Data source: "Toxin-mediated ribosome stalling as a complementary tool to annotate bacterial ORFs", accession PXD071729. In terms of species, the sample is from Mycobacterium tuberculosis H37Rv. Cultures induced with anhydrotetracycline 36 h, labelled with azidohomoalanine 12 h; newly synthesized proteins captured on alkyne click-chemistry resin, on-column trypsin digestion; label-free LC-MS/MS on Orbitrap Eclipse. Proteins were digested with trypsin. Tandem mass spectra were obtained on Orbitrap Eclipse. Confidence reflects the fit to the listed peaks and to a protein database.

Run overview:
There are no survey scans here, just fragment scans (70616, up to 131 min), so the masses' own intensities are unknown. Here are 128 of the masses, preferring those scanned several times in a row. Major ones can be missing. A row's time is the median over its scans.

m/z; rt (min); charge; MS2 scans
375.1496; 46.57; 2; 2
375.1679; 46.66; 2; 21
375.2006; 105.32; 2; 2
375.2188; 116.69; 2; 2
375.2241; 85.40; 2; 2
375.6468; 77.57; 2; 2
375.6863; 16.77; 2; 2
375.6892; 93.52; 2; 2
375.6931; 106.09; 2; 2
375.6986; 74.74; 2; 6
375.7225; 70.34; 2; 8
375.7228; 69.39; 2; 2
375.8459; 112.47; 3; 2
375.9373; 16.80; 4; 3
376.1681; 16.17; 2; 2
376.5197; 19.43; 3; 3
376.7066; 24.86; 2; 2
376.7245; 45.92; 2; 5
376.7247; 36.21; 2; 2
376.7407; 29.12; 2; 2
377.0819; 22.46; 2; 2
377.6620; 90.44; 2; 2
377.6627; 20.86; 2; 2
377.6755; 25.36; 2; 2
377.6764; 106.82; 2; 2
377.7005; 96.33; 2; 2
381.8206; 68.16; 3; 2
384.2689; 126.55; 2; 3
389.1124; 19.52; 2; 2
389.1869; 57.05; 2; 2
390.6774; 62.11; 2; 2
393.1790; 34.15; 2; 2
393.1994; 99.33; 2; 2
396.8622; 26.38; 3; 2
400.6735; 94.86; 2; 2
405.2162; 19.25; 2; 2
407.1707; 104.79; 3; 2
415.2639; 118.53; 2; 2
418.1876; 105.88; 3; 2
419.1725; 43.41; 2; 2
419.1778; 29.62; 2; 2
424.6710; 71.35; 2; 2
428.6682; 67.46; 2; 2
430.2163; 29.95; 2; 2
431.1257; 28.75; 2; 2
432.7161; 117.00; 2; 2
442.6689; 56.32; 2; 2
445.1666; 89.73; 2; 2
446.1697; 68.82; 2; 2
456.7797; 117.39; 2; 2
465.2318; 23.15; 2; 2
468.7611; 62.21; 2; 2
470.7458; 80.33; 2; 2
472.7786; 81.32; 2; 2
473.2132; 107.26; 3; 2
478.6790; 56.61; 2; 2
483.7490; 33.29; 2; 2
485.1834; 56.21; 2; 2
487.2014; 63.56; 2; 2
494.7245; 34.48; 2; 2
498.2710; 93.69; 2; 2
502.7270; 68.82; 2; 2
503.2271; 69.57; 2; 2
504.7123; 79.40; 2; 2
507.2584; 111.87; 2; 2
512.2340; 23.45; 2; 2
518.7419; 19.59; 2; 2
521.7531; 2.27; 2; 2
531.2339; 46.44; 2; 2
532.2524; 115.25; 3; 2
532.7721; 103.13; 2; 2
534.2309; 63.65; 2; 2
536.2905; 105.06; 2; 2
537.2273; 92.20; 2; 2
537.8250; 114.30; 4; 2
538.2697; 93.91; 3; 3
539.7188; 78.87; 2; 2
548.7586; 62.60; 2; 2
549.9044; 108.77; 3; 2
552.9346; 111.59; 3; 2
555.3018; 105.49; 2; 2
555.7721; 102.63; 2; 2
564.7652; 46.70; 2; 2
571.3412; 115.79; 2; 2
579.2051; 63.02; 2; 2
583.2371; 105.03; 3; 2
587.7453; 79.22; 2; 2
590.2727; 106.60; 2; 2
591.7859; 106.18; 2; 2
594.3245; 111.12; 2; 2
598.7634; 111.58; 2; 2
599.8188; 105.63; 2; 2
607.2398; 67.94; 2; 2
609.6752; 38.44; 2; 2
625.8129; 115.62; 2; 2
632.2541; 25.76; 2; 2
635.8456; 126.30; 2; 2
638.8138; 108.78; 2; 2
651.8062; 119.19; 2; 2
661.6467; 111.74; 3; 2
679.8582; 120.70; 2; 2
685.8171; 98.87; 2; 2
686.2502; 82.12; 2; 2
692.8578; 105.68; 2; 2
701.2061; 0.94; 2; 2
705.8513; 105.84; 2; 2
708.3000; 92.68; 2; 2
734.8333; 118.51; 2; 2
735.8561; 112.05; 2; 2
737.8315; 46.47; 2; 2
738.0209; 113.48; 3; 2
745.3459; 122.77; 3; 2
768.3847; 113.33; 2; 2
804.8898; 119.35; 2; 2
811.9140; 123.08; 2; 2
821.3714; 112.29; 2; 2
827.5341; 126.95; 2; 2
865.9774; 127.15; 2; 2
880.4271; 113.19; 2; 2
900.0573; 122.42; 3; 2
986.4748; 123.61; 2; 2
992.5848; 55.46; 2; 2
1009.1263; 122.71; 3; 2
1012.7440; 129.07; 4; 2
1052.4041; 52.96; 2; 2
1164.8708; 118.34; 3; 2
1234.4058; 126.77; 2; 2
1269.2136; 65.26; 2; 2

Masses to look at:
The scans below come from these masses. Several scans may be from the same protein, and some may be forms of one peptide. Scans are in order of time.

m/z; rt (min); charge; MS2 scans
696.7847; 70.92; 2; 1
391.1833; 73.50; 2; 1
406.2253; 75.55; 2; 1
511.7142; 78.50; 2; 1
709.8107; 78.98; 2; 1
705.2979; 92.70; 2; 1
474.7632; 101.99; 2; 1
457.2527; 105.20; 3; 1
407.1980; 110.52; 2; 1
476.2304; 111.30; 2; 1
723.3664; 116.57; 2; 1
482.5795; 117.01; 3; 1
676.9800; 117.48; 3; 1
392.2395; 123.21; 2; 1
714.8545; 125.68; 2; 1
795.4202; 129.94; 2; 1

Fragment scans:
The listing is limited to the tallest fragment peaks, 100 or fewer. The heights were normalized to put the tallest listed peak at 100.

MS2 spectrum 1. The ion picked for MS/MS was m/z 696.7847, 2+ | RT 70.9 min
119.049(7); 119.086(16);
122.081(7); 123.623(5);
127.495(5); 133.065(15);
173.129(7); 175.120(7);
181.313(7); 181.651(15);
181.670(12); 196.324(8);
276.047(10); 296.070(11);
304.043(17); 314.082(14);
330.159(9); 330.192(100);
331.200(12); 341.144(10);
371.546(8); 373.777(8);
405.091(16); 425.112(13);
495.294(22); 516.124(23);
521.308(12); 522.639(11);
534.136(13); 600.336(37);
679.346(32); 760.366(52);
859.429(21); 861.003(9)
Suggested sequence: C[Pyro-carbamidomethyl]C[Carbamidomethyl]TEVC[Carbamidomethyl]PENIK, high, 90%
From: Probable succinate dehydrogenase [iron-sulfur subunit] (Succinic dehydrogenase) (Rv0247c, O53669)
Matched peaks: 276.047 -> a2, 304.043 -> b2, 341.144 -> internal PEN, 405.091 -> b3, 516.124 -> b4-H2O, 534.136 -> b4, 600.336 -> y5, 760.366 -> y6, 859.429 -> y7

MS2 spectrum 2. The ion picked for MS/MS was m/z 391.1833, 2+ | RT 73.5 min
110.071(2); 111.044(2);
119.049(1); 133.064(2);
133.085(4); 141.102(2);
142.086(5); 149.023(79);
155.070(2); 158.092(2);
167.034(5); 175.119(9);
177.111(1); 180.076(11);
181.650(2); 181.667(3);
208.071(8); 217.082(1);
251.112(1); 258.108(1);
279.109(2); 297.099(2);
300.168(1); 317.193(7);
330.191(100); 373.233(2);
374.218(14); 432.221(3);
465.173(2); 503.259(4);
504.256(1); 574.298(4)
Suggested sequence: HPDAADR, very low, 30%
From: S-adenosylmethionine-dependent methyltransferase (ERS027661_02151, A0A655A463), if the peptide is right
Matched peaks: 110.071 -> imm. H, 158.092 -> y1-NH3, 175.119 -> y1, 432.221 -> y4

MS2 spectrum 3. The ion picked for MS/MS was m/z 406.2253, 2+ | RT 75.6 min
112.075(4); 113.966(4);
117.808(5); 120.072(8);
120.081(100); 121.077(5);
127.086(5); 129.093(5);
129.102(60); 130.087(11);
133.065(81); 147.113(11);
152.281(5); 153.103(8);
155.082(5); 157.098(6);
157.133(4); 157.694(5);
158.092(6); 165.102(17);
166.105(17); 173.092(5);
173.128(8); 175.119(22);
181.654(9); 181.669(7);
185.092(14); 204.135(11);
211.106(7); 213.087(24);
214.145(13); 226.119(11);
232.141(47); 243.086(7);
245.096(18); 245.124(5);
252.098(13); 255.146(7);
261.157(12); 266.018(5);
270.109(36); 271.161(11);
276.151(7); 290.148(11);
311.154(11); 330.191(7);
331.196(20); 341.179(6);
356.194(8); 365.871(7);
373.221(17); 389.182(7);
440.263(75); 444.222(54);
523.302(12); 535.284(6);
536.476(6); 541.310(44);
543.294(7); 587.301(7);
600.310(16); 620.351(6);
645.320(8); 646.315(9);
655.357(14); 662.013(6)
Suggested sequence: GVNPAPTR, high, 90%
From: Possible bifunctional enzyme: 2-hydroxyhepta-2,4-diene-1,7-dioate isomerase (HHDD isomerase) + cyclase/dehydrase (Rv0939, O86346)
Matched peaks: 129.102 -> a2, 157.098 -> b2, 158.092 -> y1-NH3, 175.119 -> y1, 271.161 -> y5^2, 356.194 -> y3-NH3, 373.221 -> y3, 523.302 -> y5-H2O, 541.310 -> y5, 655.357 -> y6
Likely co-fragmented peptide: DPGVPDGR [z=2] - 213.087 -> b2, 232.141 -> y2, 270.109 -> b3, 444.222 -> y4, 543.294 -> y5, 600.310 -> y6

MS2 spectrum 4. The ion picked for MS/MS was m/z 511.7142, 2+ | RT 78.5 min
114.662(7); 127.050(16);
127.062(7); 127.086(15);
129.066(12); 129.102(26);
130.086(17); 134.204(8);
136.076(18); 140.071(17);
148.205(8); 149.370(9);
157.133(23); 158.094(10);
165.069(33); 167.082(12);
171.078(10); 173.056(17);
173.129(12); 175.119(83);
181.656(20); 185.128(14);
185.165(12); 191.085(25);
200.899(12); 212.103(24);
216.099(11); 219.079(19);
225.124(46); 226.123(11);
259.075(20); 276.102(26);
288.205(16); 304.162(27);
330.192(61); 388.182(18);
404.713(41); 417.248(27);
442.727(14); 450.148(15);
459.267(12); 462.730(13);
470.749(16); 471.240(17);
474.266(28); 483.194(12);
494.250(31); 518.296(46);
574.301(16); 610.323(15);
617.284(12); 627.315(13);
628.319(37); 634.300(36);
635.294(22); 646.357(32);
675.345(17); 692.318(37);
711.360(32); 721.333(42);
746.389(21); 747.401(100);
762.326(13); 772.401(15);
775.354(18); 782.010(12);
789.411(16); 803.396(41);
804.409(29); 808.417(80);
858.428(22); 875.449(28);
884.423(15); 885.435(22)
Suggested sequence: GDESC[Carbamidomethyl]GELR, very high, 99%
From: Probable succinate dehydrogenase [iron-sulfur subunit] (Succinic dehydrogenase) (Rv0247c, O53669)
Matched peaks: 158.094 -> y1-NH3, 173.056 -> b2, 175.119 -> y1, 288.205 -> y2, 417.248 -> y3, 474.266 -> y4, 483.194 -> y8^2, 634.300 -> y5, 721.333 -> y6

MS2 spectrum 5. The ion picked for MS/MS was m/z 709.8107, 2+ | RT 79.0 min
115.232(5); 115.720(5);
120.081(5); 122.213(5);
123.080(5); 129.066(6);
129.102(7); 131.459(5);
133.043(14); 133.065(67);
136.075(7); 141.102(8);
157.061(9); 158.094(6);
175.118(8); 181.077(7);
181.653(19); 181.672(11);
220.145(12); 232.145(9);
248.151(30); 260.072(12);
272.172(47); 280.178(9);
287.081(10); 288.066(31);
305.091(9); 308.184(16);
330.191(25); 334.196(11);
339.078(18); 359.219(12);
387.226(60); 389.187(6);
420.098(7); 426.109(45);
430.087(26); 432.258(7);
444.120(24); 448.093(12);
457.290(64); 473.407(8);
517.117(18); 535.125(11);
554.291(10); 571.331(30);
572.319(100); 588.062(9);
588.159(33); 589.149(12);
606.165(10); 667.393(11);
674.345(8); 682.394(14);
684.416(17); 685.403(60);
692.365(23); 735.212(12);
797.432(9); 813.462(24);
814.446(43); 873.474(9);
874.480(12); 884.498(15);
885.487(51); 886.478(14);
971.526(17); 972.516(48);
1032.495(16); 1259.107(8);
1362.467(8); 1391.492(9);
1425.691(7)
Suggested sequence: C[Pyro-carbamidomethyl]GSC[Carbamidomethyl]SAEINGKPR, moderate, 70%
From: Probable succinate dehydrogenase [iron-sulfur subunit] (Succinic dehydrogenase) (Rv0247c, O53669), if the peptide is right
Matched peaks: 133.043 -> imm. C(cam), 158.094 -> y1-NH3, 175.118 -> y1, 260.072 -> a3, 272.172 -> y2, 287.081 -> internal GSC[Carbamidomethyl]-H2O, 288.066 -> b3, 305.091 -> internal GSC[Carbamidomethyl], 334.196 -> y6-NH3^2, 420.098 -> a4, 430.087 -> b4-H2O, 448.093 -> b4, 457.290 -> y4, 517.117 -> b5-H2O, 535.125 -> b5, 571.331 -> y5, 588.159 -> b6-H2O, 606.165 -> b6, 667.393 -> y6-NH3, 684.416 -> y6, 735.212 -> b7, 813.462 -> y7, 884.498 -> y8, 971.526 -> y9

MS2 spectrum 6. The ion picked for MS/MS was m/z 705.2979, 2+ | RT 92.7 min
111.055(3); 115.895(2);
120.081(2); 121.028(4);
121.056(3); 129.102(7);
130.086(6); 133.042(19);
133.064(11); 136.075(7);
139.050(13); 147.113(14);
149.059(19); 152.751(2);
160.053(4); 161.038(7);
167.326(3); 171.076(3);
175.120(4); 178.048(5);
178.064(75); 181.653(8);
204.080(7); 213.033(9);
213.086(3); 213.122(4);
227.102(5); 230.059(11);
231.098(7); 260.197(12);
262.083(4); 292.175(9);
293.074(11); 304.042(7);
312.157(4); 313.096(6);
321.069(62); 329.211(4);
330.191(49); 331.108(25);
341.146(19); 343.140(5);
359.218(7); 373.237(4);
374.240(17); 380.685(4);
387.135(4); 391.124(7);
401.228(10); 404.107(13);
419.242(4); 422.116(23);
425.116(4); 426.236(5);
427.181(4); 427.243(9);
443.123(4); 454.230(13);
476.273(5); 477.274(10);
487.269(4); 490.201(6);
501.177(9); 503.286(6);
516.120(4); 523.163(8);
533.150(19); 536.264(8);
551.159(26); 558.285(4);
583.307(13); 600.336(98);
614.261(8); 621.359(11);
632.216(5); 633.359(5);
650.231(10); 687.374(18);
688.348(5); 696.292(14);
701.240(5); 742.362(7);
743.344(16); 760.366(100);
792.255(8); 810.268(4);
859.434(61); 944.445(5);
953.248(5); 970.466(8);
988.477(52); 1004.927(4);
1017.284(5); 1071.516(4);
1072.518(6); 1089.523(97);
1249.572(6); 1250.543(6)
Against scan 1, this peptide measures about 17.03 Da heavier. The peaks in common include scan 1's y5, y6 and y7. Moved by the same mass: scan 1's b2 to 321.069, b3 to 422.116, b4 to 551.159.
Suggested sequence: C[Carbamidomethyl]C[Carbamidomethyl]TEVC[Carbamidomethyl]PENIK, very high, 99%
From: Probable succinate dehydrogenase [iron-sulfur subunit] (Succinic dehydrogenase) (Rv0247c, O53669)
Matched peaks: 129.102 -> y1-H2O, 130.086 -> y1-NH3, 133.042 -> a1, 147.113 -> y1, 213.086 -> internal TE-H2O, 227.102 -> internal PE, 231.098 -> internal TE, 260.197 -> y2, 293.074 -> a2, 321.069 -> b2, 341.146 -> internal PEN, 374.240 -> y3, 380.685 -> y6^2, 387.135 -> internal C[Carbamidomethyl]PE, 404.107 -> b3-H2O, 422.116 -> b3, 454.230 -> internal PENI, 501.177 -> internal C[Carbamidomethyl]PEN, 503.286 -> y4, 523.163 -> a4, 533.150 -> b4-H2O, 536.264 -> y9-H2O^2, 551.159 -> b4, 583.307 -> y5-NH3, 600.336 -> y5, 632.216 -> b5-H2O, 650.231 -> b5, 696.292 -> precursor-H2O^2, 742.362 -> y6-H2O, 743.344 -> y6-NH3, 760.366 -> y6, 859.434 -> y7, 970.466 -> y8-H2O, 988.477 -> y8, 1071.516 -> y9-H2O, 1089.523 -> y9

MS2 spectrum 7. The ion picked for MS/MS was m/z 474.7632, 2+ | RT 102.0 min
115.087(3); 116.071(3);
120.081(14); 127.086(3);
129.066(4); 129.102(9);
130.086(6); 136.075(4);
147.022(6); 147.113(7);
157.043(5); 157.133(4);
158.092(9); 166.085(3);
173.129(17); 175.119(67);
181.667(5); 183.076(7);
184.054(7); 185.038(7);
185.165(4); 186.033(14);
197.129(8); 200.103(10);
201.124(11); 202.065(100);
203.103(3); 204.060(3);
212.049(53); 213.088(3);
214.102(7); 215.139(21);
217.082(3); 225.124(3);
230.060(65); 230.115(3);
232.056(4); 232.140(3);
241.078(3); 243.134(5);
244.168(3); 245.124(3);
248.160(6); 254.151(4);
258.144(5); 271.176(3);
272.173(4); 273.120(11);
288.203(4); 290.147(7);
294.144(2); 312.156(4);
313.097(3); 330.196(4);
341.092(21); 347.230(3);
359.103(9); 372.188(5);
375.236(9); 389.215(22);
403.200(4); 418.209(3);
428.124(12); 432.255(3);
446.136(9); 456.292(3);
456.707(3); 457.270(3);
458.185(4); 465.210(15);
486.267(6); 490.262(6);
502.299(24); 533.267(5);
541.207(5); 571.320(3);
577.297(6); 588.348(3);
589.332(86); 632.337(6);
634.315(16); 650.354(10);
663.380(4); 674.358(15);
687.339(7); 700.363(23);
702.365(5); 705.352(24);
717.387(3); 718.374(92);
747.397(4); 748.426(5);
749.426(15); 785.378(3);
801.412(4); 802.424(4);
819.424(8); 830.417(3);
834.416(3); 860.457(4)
Suggested sequence: AQVTAMVTK, high, 90%
From: Crossover junction endodeoxyribonuclease RuvC (ruvC, P9WGV9)
Matched peaks: 129.102 -> y1-H2O, 130.086 -> y1-NH3, 147.113 -> y1, 183.076 -> b2-NH3, 200.103 -> b2, 248.160 -> y2, 271.176 -> a3, 347.230 -> y3, 650.354 -> y6, 749.426 -> y7, 860.457 -> y8-NH3
Likely co-fragmented peptide: ELAGSDSLR [z=2] - 175.119 -> y1, 243.134 -> b2, 288.203 -> y2, 375.236 -> y3, 490.262 -> y4, 577.297 -> y5, 634.315 -> y6, 705.352 -> y7

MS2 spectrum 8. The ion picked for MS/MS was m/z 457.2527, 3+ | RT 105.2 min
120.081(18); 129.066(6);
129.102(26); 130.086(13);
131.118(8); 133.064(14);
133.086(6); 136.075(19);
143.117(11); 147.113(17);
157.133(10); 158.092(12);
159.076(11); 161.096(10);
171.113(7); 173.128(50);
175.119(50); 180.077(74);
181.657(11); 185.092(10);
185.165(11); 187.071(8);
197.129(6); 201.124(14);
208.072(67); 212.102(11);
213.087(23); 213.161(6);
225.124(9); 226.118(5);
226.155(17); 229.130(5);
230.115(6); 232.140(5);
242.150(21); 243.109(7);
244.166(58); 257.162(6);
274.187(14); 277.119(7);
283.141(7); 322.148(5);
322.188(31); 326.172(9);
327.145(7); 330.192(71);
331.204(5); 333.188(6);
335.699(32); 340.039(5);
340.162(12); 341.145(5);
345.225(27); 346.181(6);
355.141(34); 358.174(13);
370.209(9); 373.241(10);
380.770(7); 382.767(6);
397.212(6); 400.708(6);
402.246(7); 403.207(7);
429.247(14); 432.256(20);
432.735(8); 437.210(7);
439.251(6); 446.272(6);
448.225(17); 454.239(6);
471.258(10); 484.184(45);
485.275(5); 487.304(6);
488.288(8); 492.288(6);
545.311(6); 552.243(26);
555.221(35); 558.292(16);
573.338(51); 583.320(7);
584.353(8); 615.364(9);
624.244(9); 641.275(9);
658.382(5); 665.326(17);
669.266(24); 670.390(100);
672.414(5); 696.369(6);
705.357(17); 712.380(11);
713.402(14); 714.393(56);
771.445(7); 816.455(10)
Suggested sequence: LQQTQTPDLAVR, very high, 99%
From: Probable succinate dehydrogenase [iron-sulfur subunit] (Succinic dehydrogenase) (Rv0247c, O53669)
Matched peaks: 158.092 -> y1-NH3, 175.119 -> y1, 225.124 -> b2-NH3, 242.150 -> b2, 257.162 -> y2-NH3, 274.187 -> y2, 326.172 -> internal PDL, 335.699 -> y6^2, 340.162 -> internal QQT-H2O, 345.225 -> y3, 358.174 -> internal QQT, 370.209 -> b3, 397.212 -> internal PDLA, 471.258 -> b4, 573.338 -> y5, 670.390 -> y6, 771.445 -> y7

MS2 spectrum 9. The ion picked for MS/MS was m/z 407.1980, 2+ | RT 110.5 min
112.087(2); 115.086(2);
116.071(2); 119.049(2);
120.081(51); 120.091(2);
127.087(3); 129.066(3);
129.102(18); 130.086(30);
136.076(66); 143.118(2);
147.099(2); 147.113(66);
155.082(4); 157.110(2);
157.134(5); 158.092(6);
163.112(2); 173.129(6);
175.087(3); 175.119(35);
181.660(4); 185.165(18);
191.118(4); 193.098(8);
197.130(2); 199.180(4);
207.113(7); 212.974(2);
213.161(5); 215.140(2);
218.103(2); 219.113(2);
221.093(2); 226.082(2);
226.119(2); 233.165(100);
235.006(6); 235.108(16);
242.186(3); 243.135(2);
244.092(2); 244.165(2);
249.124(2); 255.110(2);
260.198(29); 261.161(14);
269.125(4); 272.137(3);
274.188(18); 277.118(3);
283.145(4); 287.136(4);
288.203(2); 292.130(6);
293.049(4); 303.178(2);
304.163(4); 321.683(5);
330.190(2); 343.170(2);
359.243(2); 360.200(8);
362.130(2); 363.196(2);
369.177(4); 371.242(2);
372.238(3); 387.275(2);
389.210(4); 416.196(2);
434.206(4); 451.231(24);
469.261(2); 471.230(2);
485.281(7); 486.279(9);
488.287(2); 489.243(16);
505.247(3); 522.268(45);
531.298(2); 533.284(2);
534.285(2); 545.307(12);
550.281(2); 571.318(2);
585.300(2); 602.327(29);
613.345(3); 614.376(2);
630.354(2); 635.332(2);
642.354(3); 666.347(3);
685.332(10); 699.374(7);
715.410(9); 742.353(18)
Suggested sequence: AGYAFER, very high, 99%
From: Proteasome-associated ATPase (mpa, P9WQN5)
Matched peaks: 112.087 -> imm. R-NH3, 120.081 -> imm. F, 129.066 -> b2, 136.076 -> imm. Y, 157.110 -> y1-H2O, 158.092 -> y1-NH3, 175.119 -> y1, 287.136 -> y2-NH3, 292.130 -> b3, 304.163 -> y2, 343.170 -> y5^2, 434.206 -> y3-NH3, 451.231 -> y3, 505.247 -> y4-NH3, 522.268 -> y4, 685.332 -> y5, 742.353 -> y6

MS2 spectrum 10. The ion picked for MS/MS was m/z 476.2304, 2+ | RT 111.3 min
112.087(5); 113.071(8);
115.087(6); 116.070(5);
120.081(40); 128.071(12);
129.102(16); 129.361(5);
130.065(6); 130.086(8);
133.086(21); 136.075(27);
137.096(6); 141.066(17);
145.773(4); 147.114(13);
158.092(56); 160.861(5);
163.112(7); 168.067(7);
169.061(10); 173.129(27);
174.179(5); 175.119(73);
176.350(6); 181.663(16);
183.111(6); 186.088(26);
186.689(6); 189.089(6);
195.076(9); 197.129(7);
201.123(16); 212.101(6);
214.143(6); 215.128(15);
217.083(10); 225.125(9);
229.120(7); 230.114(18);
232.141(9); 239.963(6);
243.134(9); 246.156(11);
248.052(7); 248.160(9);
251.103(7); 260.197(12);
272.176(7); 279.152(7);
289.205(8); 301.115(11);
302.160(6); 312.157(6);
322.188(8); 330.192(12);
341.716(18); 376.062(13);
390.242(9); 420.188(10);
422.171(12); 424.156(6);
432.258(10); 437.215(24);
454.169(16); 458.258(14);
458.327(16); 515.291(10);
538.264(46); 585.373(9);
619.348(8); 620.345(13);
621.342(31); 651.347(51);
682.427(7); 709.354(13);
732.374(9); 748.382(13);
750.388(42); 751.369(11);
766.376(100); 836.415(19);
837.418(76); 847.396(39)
Suggested sequence: NADLTFDR, very high, 99%
From: Possible bifunctional enzyme: 2-hydroxyhepta-2,4-diene-1,7-dioate isomerase (HHDD isomerase) + cyclase/dehydrase (Rv0939, O86346)
Matched peaks: 112.087 -> imm. R-NH3, 120.081 -> imm. F, 158.092 -> a2, 169.061 -> b2-NH3, 175.119 -> y1, 186.088 -> b2, 301.115 -> b3, 420.188 -> y3-NH3, 437.215 -> y3, 538.264 -> y4, 651.347 -> y5, 766.376 -> y6, 837.418 -> y7

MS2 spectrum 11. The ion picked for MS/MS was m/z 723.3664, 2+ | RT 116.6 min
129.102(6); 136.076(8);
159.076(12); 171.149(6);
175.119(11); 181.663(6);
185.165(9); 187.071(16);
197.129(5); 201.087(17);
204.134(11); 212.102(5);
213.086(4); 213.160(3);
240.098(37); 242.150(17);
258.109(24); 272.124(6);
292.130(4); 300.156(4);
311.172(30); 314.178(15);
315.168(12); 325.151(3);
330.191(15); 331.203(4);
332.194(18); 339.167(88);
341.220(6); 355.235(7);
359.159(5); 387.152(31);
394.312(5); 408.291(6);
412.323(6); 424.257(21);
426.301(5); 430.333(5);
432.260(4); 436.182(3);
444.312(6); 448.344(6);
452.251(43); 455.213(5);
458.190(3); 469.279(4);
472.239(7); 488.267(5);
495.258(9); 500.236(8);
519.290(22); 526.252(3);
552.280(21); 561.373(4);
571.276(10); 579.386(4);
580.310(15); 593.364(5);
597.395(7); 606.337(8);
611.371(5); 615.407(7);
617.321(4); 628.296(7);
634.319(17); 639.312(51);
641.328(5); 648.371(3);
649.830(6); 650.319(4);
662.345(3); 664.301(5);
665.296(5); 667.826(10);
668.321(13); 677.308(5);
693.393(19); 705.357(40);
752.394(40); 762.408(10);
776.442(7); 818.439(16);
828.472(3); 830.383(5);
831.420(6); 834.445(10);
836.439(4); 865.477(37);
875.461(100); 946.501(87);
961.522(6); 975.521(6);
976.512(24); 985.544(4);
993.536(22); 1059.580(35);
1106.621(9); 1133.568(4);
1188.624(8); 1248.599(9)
Suggested sequence: DAAELAGLADSTGVR, very high, 99%
From: 2,4-diaminopentanoate dehydrogenase C-terminal domain-containing protein (Rv0926c, I6WZS8)
Matched peaks: 159.076 -> a2, 175.119 -> y1, 187.071 -> b2, 240.098 -> b3-H2O, 242.150 -> internal LAG, 258.109 -> b3, 272.124 -> internal AAE, 300.156 -> internal LAD, 314.178 -> y3-NH3, 355.235 -> internal LAGL, 359.159 -> a4, 387.152 -> b4, 432.260 -> y4, 472.239 -> a5, 500.236 -> b5, 519.290 -> y5, 571.276 -> b6, 628.296 -> b7, 634.319 -> y6, 705.357 -> y7, 818.439 -> y8, 875.461 -> y9, 946.501 -> y10, 1059.580 -> y11, 1188.624 -> y12

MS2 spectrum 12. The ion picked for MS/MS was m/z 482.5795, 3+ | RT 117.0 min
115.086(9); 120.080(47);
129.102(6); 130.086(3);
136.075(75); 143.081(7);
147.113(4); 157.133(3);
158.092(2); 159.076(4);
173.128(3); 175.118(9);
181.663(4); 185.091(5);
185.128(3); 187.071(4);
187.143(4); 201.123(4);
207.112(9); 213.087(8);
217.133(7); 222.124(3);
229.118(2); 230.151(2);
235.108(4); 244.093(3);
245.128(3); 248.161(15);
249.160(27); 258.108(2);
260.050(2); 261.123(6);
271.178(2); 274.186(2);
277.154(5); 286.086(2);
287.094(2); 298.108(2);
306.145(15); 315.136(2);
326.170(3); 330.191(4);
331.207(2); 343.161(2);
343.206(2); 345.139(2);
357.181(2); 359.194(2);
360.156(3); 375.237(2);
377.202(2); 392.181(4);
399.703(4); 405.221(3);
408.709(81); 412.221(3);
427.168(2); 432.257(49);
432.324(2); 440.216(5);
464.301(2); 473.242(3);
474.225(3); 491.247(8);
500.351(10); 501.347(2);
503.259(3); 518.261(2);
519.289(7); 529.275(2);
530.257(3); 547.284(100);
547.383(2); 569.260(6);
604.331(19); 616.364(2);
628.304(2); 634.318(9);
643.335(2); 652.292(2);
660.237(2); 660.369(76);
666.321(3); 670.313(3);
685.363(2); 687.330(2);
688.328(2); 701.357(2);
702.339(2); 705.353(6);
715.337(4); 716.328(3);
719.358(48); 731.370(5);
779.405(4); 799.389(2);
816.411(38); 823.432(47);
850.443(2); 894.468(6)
Same neutral mass as scan 11, at another charge and at about the same time. Recurring here: scan 11's b2, b3, b7, y1, y4, y5, y6 and y7.
Suggested sequence: DAAELAGLADSTGVR, high, 90%
From: 2,4-diaminopentanoate dehydrogenase C-terminal domain-containing protein (Rv0926c, I6WZS8)
Matched peaks: 158.092 -> y1-NH3, 159.076 -> a2, 175.118 -> y1, 187.071 -> b2, 258.108 -> b3, 274.186 -> y2, 331.207 -> y3, 432.257 -> y4, 519.289 -> y5, 628.304 -> b7, 634.318 -> y6, 687.330 -> y7-H2O, 688.328 -> y7-NH3, 705.353 -> y7
Likely co-fragmented peptide: FPDLNETK [z=2] - 147.113 -> y1, 245.128 -> b2, 248.161 -> y2, 360.156 -> b3, 377.202 -> y3, 473.242 -> b4, 491.247 -> y4, 604.331 -> y5, 716.328 -> b6, 719.358 -> y6, 816.411 -> y7

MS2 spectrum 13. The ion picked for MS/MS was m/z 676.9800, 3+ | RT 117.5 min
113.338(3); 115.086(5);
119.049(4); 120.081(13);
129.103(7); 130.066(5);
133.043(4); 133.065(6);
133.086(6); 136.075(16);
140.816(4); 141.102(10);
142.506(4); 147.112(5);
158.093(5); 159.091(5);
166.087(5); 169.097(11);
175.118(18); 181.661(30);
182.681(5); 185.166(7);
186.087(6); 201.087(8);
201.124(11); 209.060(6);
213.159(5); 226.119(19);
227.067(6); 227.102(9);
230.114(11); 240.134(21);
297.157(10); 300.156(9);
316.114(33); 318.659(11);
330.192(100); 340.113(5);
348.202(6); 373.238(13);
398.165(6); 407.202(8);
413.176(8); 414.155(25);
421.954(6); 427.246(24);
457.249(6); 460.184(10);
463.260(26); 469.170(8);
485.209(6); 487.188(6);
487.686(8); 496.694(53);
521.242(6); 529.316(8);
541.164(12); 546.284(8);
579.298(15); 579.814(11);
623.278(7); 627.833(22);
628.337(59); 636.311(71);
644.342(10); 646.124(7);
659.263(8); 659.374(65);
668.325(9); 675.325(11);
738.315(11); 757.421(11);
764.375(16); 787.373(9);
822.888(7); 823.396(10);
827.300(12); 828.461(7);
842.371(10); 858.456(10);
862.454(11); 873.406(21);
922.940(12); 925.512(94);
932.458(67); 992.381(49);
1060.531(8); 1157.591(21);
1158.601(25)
Suggested sequence: ADLC[Carbamidomethyl]PEWPQPAQPGGSYR, high, 90%
From: 2,4-diaminopentanoate dehydrogenase C-terminal domain-containing protein (Rv0926c, I6WZS8)
Matched peaks: 133.043 -> imm. C(cam), 136.075 -> imm. Y, 158.093 -> y1-NH3, 159.091 -> imm. W, 175.118 -> y1, 297.157 -> internal QPA, 300.156 -> b3, 318.659 -> y6^2, 407.202 -> y3-H2O, 460.184 -> b4, 521.242 -> y5-H2O, 579.298 -> y11^2, 636.311 -> y6, 764.375 -> y7, 932.458 -> y9, 1060.531 -> y10, 1157.591 -> y11, 1158.601 -> y11+i

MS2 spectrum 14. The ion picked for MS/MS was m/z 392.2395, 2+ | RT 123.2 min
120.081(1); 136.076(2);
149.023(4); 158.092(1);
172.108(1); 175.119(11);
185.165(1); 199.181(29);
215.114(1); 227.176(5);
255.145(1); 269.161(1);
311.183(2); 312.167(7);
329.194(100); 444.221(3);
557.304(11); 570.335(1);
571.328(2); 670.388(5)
Suggested sequence: IIIDPGR, very high, 99%
From: N-acetylmuramoyl-L-alanine amidase CwlM (cwlM, L7N653)
Matched peaks: 158.092 -> y1-NH3, 175.119 -> y1, 199.181 -> a2, 215.114 -> y2-NH3, 227.176 -> b2, 311.183 -> y3-H2O, 312.167 -> y3-NH3, 329.194 -> y3, 444.221 -> y4, 557.304 -> y5, 670.388 -> y6

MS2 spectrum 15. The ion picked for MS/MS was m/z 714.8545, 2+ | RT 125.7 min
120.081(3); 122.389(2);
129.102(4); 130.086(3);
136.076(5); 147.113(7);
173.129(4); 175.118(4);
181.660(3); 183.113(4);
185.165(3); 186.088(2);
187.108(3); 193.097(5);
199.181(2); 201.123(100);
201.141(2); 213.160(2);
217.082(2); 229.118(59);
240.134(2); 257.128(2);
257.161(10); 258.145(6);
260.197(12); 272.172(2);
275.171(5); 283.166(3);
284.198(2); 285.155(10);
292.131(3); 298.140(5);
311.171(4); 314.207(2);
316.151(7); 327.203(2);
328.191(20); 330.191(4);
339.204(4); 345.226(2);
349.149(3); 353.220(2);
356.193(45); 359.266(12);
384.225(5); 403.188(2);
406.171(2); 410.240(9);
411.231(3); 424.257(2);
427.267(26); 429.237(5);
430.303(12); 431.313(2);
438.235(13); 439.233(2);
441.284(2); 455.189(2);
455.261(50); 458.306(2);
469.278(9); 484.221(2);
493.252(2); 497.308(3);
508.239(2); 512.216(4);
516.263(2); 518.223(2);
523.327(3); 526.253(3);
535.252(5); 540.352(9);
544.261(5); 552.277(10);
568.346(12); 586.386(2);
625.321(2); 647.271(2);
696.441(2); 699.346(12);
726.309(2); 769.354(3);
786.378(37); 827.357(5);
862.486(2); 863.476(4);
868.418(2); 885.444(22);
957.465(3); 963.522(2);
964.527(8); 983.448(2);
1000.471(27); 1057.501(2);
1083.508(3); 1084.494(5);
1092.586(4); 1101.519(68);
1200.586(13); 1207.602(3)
Suggested sequence: DLVTDVSFNYQK, very high, 99%
From: Probable succinate dehydrogenase [iron-sulfur subunit] (Succinic dehydrogenase) (Rv0247c, O53669)
Matched peaks: 120.081 -> imm. F, 129.102 -> y1-H2O, 130.086 -> y1-NH3, 136.076 -> imm. Y, 147.113 -> y1, 185.165 -> internal LV-CO, 187.108 -> internal VS, 201.123 -> a2, 213.160 -> internal LV, 217.082 -> internal TD, 229.118 -> b2, 257.161 -> y2-H2O, 258.145 -> y2-NH3, 275.171 -> y2, 292.131 -> internal YQ, 298.140 -> internal VTD-H2O, 314.207 -> internal LVT, 316.151 -> internal VTD, 349.149 -> internal SFN, 406.171 -> internal NYQ, 429.237 -> b4, 438.235 -> y3, 512.216 -> internal SFNY, 516.263 -> a5, 526.253 -> b5-H2O, 535.252 -> y4-NH3, 544.261 -> b5, 552.277 -> y4, 625.321 -> b6-H2O, 699.346 -> y5, 769.354 -> y6-NH3, 786.378 -> y6, 868.418 -> y7-NH3, 885.444 -> y7, 983.448 -> y8-NH3, 1000.471 -> y8, 1083.508 -> y9-H2O, 1084.494 -> y9-NH3, 1101.519 -> y9, 1200.586 -> y10

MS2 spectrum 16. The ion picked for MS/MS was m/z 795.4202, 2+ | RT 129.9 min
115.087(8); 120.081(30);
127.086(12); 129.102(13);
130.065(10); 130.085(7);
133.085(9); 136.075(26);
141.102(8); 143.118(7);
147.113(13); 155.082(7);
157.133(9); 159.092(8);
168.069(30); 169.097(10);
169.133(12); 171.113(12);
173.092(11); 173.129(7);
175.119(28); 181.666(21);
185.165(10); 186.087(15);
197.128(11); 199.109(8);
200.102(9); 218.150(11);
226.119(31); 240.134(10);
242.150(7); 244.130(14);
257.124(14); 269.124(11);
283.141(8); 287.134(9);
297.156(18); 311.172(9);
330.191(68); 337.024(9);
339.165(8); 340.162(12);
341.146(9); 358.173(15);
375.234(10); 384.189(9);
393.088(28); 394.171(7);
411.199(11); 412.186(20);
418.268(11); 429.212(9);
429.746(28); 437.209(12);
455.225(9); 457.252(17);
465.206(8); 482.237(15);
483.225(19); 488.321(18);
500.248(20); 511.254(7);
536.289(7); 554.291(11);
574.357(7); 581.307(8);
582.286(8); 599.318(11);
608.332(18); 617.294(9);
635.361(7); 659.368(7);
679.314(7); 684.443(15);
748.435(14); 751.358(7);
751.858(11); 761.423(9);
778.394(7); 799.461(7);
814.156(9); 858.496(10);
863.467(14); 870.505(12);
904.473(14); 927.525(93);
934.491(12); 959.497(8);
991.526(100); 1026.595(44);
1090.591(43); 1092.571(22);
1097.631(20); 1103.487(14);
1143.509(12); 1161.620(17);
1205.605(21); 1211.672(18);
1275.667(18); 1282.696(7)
Suggested sequence: AATANAVGADLM[Oxidation]ISLR, very high, 99%
From: N-acetylmuramoyl-L-alanine amidase CwlM (cwlM, L7N653)
Matched peaks: 115.087 -> a2, 175.119 -> y1, 226.119 -> b3-H2O, 244.130 -> b3, 257.124 -> internal ANA, 269.124 -> internal TAN-H2O, 287.134 -> internal TAN, 297.156 -> b4-H2O, 358.173 -> internal ATAN, 375.234 -> y3, 411.199 -> b5-H2O, 412.186 -> b5-NH3, 429.212 -> b5, 482.237 -> b6-H2O, 483.225 -> b6-NH3, 488.321 -> y4, 500.248 -> b6, 581.307 -> y11^2, 582.286 -> b7-NH3, 599.318 -> b7, 635.361 -> y5, 684.443 -> y6-CH4SO, 748.435 -> y6, 863.467 -> y7, 870.505 -> y8-CH4SO, 927.525 -> y9-CH4SO, 934.491 -> y8, 991.526 -> y9, 1026.595 -> y10-CH4SO, 1090.591 -> y10, 1097.631 -> y11-CH4SO, 1161.620 -> y11, 1211.672 -> y12-CH4SO, 1275.667 -> y12

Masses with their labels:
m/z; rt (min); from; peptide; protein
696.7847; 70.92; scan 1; C[Pyro-carbamidomethyl]C[Carbamidomethyl]TEVC[Carbamidomethyl]PENIK; Probable succinate dehydrogenase [iron-sulfur subunit] (Succinic dehydrogenase) (O53669)
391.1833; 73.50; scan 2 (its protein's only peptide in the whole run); HPDAADR (only a guess); S-adenosylmethionine-dependent methyltransferase (A0A655A463), if the peptide is right (rests on one peptide)
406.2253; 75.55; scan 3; GVNPAPTR; Possible bifunctional enzyme: 2-hydroxyhepta-2,4-diene-1,7-dioate isomerase (HHDD isomerase) + cyclase/dehydrase (O86346)
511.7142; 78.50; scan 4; GDESC[Carbamidomethyl]GELR; Probable succinate dehydrogenase [iron-sulfur subunit] (Succinic dehydrogenase) (O53669)
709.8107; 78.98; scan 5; C[Pyro-carbamidomethyl]GSC[Carbamidomethyl]SAEINGKPR (uncertain); Probable succinate dehydrogenase [iron-sulfur subunit] (Succinic dehydrogenase) (O53669), if the peptide is right
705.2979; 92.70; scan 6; C[Carbamidomethyl]C[Carbamidomethyl]TEVC[Carbamidomethyl]PENIK; Probable succinate dehydrogenase [iron-sulfur subunit] (Succinic dehydrogenase) (O53669)
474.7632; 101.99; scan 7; AQVTAMVTK; ruvC
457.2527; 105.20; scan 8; LQQTQTPDLAVR; Probable succinate dehydrogenase [iron-sulfur subunit] (Succinic dehydrogenase) (O53669)
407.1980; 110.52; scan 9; AGYAFER; mpa
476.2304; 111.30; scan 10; NADLTFDR; Possible bifunctional enzyme: 2-hydroxyhepta-2,4-diene-1,7-dioate isomerase (HHDD isomerase) + cyclase/dehydrase (O86346)
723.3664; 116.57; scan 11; DAAELAGLADSTGVR; 2,4-diaminopentanoate dehydrogenase C-terminal domain-containing protein (I6WZS8)
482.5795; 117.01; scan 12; DAAELAGLADSTGVR; 2,4-diaminopentanoate dehydrogenase C-terminal domain-containing protein (I6WZS8)
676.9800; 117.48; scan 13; ADLC[Carbamidomethyl]PEWPQPAQPGGSYR; 2,4-diaminopentanoate dehydrogenase C-terminal domain-containing protein (I6WZS8)
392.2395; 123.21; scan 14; IIIDPGR; cwlM
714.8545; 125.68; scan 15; DLVTDVSFNYQK; Probable succinate dehydrogenase [iron-sulfur subunit] (Succinic dehydrogenase) (O53669)
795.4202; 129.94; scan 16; AATANAVGADLM[Oxidation]ISLR; cwlM

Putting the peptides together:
- Scans 1, 4, 6, 8 and 15: 4 peptides of Probable succinate dehydrogenase [iron-sulfur subunit] (Succinic dehydrogenase) (Rv0247c, O53669). These scans cover residues 12-20, 39-50, 99-110 and 207-217 of its 248 residues. Scan 5 may belong here too.
- Scans 3 and 10: 2 peptides of Possible bifunctional enzyme: 2-hydroxyhepta-2,4-diene-1,7-dioate isomerase (HHDD isomerase) + cyclase/dehydrase (Rv0939, O86346). These scans cover residues 322-329 and 471-478 of its 644 residues.
- Scans 11, 12 and 13: 2 peptides of 2,4-diaminopentanoate dehydrogenase C-terminal domain-containing protein (Rv0926c, I6WZS8). These scans cover residues 43-57 and 275-292 of its 358 residues.
- Scans 14 and 16: 2 peptides of N-acetylmuramoyl-L-alanine amidase CwlM (cwlM, L7N653). These scans cover residues 193-199 and 255-270 of its 406 residues.